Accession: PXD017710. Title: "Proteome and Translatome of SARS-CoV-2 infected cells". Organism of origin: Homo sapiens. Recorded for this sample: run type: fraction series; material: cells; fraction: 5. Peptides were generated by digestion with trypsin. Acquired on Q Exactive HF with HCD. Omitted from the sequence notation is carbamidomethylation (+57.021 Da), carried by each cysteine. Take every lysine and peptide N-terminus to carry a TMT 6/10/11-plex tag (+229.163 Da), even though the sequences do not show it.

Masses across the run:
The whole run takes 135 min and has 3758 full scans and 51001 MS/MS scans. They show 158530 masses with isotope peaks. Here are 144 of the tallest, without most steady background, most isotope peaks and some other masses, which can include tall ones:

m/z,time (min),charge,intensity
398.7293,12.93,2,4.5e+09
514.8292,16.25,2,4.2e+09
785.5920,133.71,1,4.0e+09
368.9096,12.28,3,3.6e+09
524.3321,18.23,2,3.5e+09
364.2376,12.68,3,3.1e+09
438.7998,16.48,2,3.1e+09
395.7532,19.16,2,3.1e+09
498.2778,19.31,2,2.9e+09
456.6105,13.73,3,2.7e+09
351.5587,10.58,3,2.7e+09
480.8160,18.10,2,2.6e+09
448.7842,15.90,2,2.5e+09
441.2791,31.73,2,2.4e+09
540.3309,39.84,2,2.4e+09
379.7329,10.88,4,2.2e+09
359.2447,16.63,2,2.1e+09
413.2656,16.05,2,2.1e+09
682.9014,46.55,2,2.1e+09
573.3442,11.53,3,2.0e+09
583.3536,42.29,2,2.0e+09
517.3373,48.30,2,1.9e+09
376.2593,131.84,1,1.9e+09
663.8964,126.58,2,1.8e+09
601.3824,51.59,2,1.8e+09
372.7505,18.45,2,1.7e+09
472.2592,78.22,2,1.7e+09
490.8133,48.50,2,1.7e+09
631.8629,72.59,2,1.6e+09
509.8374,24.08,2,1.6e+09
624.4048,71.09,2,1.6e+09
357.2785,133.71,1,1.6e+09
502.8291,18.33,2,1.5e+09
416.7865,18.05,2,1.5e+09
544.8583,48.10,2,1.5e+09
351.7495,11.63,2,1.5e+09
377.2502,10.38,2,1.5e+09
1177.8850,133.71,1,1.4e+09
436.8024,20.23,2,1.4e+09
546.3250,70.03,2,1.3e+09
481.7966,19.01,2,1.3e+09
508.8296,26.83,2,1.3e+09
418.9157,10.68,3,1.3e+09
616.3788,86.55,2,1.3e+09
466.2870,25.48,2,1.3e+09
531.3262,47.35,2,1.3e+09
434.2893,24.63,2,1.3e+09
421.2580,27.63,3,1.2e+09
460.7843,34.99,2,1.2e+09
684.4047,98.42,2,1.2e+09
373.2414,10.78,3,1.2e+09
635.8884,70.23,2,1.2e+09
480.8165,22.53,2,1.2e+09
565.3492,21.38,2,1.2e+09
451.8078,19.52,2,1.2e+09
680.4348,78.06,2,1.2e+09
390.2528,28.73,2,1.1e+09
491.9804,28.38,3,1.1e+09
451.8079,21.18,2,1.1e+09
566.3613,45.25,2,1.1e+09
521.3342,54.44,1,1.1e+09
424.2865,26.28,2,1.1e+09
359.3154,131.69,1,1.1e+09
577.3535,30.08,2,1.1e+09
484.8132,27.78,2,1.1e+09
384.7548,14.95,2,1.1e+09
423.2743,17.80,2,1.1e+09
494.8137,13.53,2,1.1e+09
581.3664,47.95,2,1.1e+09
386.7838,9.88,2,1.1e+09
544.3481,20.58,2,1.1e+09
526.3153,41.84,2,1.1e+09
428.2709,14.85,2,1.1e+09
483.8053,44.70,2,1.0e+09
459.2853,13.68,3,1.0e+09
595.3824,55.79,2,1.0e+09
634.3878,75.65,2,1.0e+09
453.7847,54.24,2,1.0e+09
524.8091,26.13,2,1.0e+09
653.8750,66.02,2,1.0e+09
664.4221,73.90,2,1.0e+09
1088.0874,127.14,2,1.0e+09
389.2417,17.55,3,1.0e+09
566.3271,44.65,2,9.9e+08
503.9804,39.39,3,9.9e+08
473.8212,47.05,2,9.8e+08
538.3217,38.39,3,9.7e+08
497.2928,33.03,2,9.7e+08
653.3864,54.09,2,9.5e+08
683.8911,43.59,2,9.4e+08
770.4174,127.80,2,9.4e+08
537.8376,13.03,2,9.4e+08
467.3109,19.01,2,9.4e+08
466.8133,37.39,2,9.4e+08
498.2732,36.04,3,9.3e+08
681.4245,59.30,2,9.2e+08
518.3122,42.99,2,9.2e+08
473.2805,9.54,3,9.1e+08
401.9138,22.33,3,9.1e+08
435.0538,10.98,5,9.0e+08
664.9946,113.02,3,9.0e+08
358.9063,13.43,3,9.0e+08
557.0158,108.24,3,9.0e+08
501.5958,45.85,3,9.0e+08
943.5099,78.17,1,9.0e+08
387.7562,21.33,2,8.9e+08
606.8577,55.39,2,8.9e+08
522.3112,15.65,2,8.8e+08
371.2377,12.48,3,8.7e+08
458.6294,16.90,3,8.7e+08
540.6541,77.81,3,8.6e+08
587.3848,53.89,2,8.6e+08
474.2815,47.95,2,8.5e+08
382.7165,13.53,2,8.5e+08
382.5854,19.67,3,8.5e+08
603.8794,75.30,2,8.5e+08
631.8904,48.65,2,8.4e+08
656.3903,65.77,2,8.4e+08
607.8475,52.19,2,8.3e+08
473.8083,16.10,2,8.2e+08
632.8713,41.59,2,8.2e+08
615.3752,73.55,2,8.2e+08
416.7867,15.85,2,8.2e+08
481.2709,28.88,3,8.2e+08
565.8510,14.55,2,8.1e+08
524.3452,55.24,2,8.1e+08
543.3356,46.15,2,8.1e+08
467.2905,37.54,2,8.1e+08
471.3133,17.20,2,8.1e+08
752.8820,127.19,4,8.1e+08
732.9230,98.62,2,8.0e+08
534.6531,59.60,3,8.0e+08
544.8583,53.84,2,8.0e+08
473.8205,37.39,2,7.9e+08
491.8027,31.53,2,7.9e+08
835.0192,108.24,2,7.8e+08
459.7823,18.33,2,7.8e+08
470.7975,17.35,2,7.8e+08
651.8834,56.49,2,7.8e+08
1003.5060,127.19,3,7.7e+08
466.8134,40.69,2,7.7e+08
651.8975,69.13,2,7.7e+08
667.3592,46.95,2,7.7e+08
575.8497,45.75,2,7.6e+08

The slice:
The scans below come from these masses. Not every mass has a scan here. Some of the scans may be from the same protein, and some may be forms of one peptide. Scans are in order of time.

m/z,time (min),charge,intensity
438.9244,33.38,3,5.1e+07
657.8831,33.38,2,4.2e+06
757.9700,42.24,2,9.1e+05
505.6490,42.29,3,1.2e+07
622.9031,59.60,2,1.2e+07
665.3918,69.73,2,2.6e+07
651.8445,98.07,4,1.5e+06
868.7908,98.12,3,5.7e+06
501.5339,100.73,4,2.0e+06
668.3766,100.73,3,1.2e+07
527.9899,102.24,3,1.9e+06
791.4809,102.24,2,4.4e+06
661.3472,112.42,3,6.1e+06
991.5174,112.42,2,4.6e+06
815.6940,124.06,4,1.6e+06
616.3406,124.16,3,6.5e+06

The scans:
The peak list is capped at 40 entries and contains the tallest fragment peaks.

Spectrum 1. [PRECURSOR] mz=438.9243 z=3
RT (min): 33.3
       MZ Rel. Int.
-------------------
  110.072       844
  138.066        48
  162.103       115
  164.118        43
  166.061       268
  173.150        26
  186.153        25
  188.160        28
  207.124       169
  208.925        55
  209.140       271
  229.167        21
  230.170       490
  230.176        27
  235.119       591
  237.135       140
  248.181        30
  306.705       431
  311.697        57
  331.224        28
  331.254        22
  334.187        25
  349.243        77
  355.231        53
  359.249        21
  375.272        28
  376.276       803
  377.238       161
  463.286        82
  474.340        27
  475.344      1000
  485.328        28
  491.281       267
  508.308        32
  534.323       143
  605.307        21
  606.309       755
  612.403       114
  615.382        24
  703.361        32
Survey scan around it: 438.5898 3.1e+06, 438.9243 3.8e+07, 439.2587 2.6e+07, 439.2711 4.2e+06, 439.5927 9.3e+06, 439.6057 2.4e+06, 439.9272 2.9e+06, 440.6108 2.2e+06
Peptide: FNDPHVK, near certain, 99%
Matched peaks: 475.344 y2, 110.072 imm H, 376.276 y1, 606.309 b3, 235.119 int PH, 230.170 intact tag, 306.705 y3(2+), 209.140 int HV-CO, 491.281 b2, 207.124 int PH-CO, 377.238 b1, 237.135 int HV, 612.403 y3, 463.286 a2, 349.243 a1, 355.231 y4(2+), 703.361 b4, 334.187 int PHV, 359.249 y1-NH3

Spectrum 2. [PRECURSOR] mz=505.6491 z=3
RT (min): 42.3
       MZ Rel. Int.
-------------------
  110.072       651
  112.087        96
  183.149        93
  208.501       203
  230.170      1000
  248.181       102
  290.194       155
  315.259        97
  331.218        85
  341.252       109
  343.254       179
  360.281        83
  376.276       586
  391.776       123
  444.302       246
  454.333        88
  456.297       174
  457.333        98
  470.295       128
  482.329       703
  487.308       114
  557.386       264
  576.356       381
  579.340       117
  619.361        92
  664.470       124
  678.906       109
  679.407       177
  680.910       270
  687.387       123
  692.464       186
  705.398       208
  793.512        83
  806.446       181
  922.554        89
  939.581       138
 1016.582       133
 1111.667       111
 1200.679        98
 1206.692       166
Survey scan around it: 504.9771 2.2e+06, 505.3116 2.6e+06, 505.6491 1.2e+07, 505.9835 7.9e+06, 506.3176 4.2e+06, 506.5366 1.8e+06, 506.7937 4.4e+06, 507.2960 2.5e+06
Peptide: IRPLTEAEK, near certain, 99%
Matched peaks: 230.170 intact tag, 482.329 b2-NH3, 376.276 y1, 576.356 y3, 705.398 y4, 692.464 b4-NH3, 806.446 y5, 343.254 b1, 290.194 b3-NH3(2+), 939.581 b6, 1016.582 y7, 470.295 b6(2+), 687.387 y4-H2O, 487.308 y2-H2O, 315.259 a1, 112.087 imm R-NH3, 922.554 b6-NH3, 793.512 b5-NH3

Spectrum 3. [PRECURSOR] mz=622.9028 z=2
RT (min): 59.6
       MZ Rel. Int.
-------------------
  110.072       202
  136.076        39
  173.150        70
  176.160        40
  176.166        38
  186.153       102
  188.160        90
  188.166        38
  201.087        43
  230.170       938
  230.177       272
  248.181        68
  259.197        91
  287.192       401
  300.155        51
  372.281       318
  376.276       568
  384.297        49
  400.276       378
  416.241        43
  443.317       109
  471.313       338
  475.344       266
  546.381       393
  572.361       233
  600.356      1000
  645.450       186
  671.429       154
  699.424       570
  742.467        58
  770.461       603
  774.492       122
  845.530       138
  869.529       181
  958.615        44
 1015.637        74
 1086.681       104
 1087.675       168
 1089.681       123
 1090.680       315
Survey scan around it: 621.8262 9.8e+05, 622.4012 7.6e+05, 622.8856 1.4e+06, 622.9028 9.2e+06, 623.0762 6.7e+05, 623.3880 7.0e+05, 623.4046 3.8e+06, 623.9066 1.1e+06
Peptide: GLAEVAVK, near certain, 99%
Matched peaks: 600.356 b4, 230.170 intact tag, 770.461 b6, 699.424 b5, 376.276 y1, 287.192 b1, 546.381 y3, 400.276 b2, 471.313 b3, 372.281 a2, 475.344 y2, 572.361 a4, 645.450 y4, 869.529 b7, 671.429 a5, 845.530 y6, 774.492 y5, 443.317 a3, 259.197 a1, 742.467 a6, 300.155 int AEV, 958.615 y7, 201.087 int AE

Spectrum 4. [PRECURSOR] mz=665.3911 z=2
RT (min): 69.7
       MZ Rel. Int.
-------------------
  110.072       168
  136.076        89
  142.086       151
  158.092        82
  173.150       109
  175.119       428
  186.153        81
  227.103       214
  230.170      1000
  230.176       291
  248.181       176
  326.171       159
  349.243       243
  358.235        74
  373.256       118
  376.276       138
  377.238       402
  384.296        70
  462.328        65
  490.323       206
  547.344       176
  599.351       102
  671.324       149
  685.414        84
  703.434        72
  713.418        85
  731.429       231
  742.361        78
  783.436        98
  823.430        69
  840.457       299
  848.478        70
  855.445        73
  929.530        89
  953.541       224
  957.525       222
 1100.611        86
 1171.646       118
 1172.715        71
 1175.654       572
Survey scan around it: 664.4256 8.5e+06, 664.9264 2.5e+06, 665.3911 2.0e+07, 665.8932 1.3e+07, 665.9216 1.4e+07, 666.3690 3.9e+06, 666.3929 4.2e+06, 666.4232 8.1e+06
Peptide: FIGPSPEVVR, near certain, 99%
Matched peaks: 230.170 intact tag, 175.119 y1, 377.238 b1, 840.457 y8, 349.243 a1, 731.429 b5, 953.541 y9, 957.525 b7, 227.103 int PE, 490.323 b2, 547.344 b3, 326.171 int PEV, 373.256 y3, 599.351 y5, 783.436 y7, 929.530 a7, 713.418 b5-H2O, 158.092 y1-NH3, 703.434 a5, 823.430 y8-NH3, 462.328 a2

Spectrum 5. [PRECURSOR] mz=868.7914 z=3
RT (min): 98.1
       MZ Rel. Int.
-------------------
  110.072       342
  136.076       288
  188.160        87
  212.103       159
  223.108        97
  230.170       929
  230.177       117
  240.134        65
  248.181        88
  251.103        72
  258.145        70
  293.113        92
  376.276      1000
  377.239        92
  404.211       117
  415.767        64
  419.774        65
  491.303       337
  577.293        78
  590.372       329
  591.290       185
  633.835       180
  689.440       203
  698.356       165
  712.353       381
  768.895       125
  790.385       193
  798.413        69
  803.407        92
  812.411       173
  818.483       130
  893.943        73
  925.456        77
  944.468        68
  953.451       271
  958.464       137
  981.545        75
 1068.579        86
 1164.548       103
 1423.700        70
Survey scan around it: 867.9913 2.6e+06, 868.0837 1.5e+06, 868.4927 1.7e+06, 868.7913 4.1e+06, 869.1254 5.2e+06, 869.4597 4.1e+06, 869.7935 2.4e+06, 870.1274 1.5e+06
Peptide: FCNRYPNIELSYEVVDK, near certain, 99%
Matched peaks: 376.276 y1, 230.170 intact tag, 712.353 b9(2+), 491.303 y2, 590.372 y3, 136.076 imm Y, 953.451 b5-NH3, 689.440 y4, 790.385 b4-NH3, 591.290 b7(2+), 812.411 b11(2+), 212.103 int PN, 958.464 b13(2+), 818.483 y5, 768.895 b10(2+), 404.211 b4(2+), 1164.548 b7-NH3, 223.108 int SY-CO, 377.239 b1, 293.113 int YE, 803.407 b11-H2O(2+), 1068.579 y7, 981.545 y6, 893.943 b12(2+), 251.103 int SY, 1423.700 b9

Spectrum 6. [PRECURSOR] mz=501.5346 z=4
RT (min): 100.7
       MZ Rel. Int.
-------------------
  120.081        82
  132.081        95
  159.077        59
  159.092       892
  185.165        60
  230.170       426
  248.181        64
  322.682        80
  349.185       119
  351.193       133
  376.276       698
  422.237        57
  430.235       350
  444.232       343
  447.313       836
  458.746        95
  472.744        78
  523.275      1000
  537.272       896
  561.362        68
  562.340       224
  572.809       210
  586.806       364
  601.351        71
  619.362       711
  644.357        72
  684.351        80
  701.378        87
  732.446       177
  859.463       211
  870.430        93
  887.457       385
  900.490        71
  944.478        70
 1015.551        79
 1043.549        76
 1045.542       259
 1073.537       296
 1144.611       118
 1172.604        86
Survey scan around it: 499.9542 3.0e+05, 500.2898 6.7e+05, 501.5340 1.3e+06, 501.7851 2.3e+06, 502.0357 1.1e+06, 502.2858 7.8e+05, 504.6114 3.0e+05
Peptide: REEGWWVVIGDAK, near certain, 99%
Matched peaks: 537.272 b6(2+), 159.092 imm W, 447.313 y2, 619.362 y4, 376.276 y1, 230.170 intact tag, 887.457 b5, 586.806 b7(2+), 444.232 b5(2+), 1073.537 b6, 1045.542 a6, 562.340 y3, 859.463 a5, 732.446 y5, 351.193 b4(2+), 1144.611 a7, 870.430 b5-NH3, 701.378 b4, 1172.604 b7, 684.351 b4-NH3, 322.682 b3(2+), 644.357 b3, 601.351 y4-H2O

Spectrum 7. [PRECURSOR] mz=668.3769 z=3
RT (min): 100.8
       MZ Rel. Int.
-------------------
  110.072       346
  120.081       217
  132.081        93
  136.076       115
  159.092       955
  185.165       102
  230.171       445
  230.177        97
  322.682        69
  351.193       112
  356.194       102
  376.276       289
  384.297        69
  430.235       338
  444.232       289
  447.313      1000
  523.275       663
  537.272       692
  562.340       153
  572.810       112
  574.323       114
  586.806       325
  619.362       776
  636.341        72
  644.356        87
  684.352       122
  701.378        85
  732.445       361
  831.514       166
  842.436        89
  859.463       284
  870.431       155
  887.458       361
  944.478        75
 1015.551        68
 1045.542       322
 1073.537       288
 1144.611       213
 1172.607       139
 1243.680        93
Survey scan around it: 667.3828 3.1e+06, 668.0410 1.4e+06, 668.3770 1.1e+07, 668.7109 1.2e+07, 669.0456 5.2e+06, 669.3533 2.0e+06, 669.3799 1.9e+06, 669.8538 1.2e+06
The same neutral mass as scan 6, in a different charge state and at about the same time. Recurring here: that scan's b6(2+), b7, b7(2+), y1, y2, y3, y4 and y5.
Peptide: REEGWWVVIGDAK, near certain, 99%
Matched peaks: 447.313 y2, 159.092 imm W, 619.362 y4, 537.272 b6(2+), 230.171 intact tag, 732.445 y5, 887.458 b5, 586.806 b7(2+), 1045.542 a6, 444.232 b5(2+), 376.276 y1, 1073.537 b6, 859.463 a5, 1144.611 a7, 831.514 y6, 870.431 b5-NH3, 562.340 y3, 1172.607 b7, 684.352 b4-NH3, 351.193 b4(2+), 644.356 b3, 701.378 b4, 636.341 b8(2+), 322.682 b3(2+)

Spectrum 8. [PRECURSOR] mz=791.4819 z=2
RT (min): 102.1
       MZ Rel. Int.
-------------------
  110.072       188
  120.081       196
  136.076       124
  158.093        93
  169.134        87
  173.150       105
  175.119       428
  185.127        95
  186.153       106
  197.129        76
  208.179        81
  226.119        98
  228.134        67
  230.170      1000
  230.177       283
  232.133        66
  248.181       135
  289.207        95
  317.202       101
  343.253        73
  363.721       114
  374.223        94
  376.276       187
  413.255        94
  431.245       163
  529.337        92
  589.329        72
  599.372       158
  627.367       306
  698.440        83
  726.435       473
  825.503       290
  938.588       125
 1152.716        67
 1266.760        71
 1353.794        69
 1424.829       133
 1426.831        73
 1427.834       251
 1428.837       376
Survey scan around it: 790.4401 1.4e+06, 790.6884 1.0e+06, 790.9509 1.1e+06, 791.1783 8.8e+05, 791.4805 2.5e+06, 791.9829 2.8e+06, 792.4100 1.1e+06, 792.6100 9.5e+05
Peptide: SGGPVVVLVQLER, near certain, 99%
Matched peaks: 230.170 intact tag, 726.435 b6, 175.119 y1, 627.367 b5, 825.503 b7, 431.245 b3, 599.372 a5, 938.588 b8, 317.202 b1, 289.207 a1, 374.223 b2, 158.093 y1-NH3, 698.440 a6

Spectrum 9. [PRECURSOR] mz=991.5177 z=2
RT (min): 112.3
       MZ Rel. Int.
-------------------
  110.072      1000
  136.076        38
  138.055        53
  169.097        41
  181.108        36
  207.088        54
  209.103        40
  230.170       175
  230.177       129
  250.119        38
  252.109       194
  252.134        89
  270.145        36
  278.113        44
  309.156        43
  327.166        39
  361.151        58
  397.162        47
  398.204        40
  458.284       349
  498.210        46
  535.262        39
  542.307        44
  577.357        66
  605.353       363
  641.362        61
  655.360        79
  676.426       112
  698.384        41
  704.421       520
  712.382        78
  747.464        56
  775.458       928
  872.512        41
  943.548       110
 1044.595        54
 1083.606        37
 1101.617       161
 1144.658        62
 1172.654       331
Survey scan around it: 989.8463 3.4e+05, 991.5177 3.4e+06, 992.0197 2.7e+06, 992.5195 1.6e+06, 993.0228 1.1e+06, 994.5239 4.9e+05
Peptide: LDFVAPATGAHNYTLY, near certain, 99%
Matched peaks: 110.072 imm H, 775.458 b5, 704.421 b4, 605.353 b3, 458.284 b2, 1172.654 b10, 252.109 int HN, 230.170 intact tag, 1101.617 b9, 676.426 a4, 943.548 b7, 252.134 int PAT-H2O, 655.360 b11(2+), 712.382 b12(2+), 577.357 a3, 1144.658 a10, 747.464 a5, 1044.595 b8, 278.113 int NY, 169.097 int AP, 872.512 b6, 209.103 int AH, 398.204 int PATGA, 535.262 int PATGAH, 327.166 int PATG, 136.076 imm Y, 250.119 int NY-CO, 1083.606 b9-H2O, 270.145 int PAT, 181.108 int AH-CO

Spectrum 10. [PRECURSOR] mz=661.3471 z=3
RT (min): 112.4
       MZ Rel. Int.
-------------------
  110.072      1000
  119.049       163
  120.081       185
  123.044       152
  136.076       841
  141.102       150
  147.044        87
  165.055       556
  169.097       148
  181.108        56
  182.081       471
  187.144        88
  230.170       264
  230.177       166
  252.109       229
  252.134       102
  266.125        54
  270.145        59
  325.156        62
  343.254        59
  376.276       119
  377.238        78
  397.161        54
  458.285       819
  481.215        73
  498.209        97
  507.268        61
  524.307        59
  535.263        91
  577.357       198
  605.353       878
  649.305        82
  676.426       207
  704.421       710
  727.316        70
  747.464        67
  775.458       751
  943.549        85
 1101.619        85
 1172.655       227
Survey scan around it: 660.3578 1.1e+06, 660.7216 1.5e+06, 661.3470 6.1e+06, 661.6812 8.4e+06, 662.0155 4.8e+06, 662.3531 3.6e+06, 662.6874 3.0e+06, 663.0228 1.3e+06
The same neutral mass as scan 9, in a different charge state and at about the same time. Recurring here: scan 9's b2, b3, b4, b5, b7, b9 and b10.
Peptide: LDFVAPATGAHNYTLY, near certain, 99%
Matched peaks: 110.072 imm H, 605.353 b3, 136.076 imm Y, 458.285 b2, 775.458 b5, 704.421 b4, 182.081 y1, 230.170 intact tag, 252.109 int HN, 1172.655 b10, 676.426 a4, 577.357 a3, 120.081 imm F, 141.102 int AP-CO, 169.097 int AP, 252.134 int PAT-H2O, 535.263 int PATGAH, 943.549 b7, 1101.619 b9, 747.464 a5, 270.145 int PAT, 343.254 b1, 266.125 int GAH

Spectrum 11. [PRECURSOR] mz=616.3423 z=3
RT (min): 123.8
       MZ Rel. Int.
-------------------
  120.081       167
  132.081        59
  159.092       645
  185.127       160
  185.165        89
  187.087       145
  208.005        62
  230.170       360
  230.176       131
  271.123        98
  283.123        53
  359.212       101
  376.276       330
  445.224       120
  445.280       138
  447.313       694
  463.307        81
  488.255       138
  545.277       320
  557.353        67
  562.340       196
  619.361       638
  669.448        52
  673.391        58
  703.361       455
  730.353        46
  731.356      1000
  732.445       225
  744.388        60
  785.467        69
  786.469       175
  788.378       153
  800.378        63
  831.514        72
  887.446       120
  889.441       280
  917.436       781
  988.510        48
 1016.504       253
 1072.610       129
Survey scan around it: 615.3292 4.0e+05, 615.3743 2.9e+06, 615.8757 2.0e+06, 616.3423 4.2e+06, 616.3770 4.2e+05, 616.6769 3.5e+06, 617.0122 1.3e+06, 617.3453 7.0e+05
Compared with scan 7, this peptide measures about 156.10 Da lighter. The peaks in common include that scan's y1, y2, y3, y4, y5 and y6. Shifted by that mass: that scan's b3 to 488.255 (b2 here), b4 to 545.277 (b3 here), b5 to 731.356 (b4 here), b6 to 917.436 (b5 here), b7 to 1016.504 (b6 here).
Peptide: EEGWWVVIGDAK, near certain, 99%
Matched peaks: 731.356 b4, 917.436 b5, 447.313 y2, 159.092 imm W, 619.361 y4, 703.361 a4, 230.170 intact tag, 376.276 y1, 545.277 b3, 889.441 a5, 1016.504 b6, 732.445 y5, 562.340 y3, 488.255 b2, 359.212 b1, 831.514 y6, 988.510 a6

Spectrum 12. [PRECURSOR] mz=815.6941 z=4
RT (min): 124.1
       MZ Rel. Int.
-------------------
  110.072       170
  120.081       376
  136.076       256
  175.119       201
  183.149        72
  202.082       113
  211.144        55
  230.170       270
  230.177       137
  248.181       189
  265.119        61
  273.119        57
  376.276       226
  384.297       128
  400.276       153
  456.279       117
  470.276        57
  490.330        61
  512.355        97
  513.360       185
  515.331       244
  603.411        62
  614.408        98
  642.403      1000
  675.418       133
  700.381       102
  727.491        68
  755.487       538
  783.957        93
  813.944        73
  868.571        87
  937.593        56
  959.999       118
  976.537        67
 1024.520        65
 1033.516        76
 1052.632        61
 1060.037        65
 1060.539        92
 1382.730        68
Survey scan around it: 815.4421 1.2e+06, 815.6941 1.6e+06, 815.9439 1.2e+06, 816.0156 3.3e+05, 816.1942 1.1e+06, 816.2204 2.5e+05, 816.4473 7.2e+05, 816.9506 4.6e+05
Peptide: GLIEIISNAAEYENIPIRHHEDNLLR via the M+1 peak, near certain, 99%
Matched peaks: 642.403 b4, 755.487 b5, 230.170 intact tag, 136.076 imm Y, 515.331 y4, 175.119 y1, 513.360 b3, 110.072 imm H, 400.276 b2, 959.999 y15(2+), 202.082 int SN, 700.381 y11(2+), 614.408 a4, 1060.539 y17(2+) 13C, 868.571 b6, 1033.516 y8, 813.944 y13(2+), 183.149 int IP-CO, 727.491 a5, 1382.730 y11-NH3, 1024.520 y16(2+), 1060.037 y17(2+), 273.119 int SNA, 937.593 b7-H2O, 211.144 int IP

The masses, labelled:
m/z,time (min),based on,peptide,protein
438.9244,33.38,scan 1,FNDPHVK,SNRNP200
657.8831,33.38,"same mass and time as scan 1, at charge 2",FNDPHVK,SNRNP200
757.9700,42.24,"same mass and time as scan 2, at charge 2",IRPLTEAEK,NOC3L
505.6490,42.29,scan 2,IRPLTEAEK,NOC3L
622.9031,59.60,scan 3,GLAEVAVK,NOC3L
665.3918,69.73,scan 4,FIGPSPEVVR,PC
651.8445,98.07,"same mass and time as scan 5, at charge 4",FCNRYPNIELSYEVVDK,SNRNP200
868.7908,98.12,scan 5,FCNRYPNIELSYEVVDK,SNRNP200
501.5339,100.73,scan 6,REEGWWVVIGDAK,SNRNP200
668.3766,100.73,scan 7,REEGWWVVIGDAK,SNRNP200
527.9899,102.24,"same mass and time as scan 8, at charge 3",SGGPVVVLVQLER,SNRNP200
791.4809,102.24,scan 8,SGGPVVVLVQLER,SNRNP200
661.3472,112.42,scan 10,LDFVAPATGAHNYTLY,SNRNP200
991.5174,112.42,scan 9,LDFVAPATGAHNYTLY,SNRNP200
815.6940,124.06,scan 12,GLIEIISNAAEYENIPIRHHEDNLLR via the M+1 peak,SNRNP200
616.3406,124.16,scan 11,EEGWWVVIGDAK,SNRNP200

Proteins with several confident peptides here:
- Scans 1, 5, 6, 7, 8, 9, 10, 11 and 12: 7 peptides of U5 small nuclear ribonucleoprotein 200 kDa helicase (SNRNP200, O75643). These scans cover residues 1844-1869, 1884-1890, 2010-2026, 2031-2043, 2060-2072 and 2092-2107 of its 2136 residues.
- Scans 2 and 3: 2 peptides of Nucleolar complex protein 3 homolog (NOC3L, Q8WTT2). These scans cover residues 275-283 and 337-344 of its 800 residues.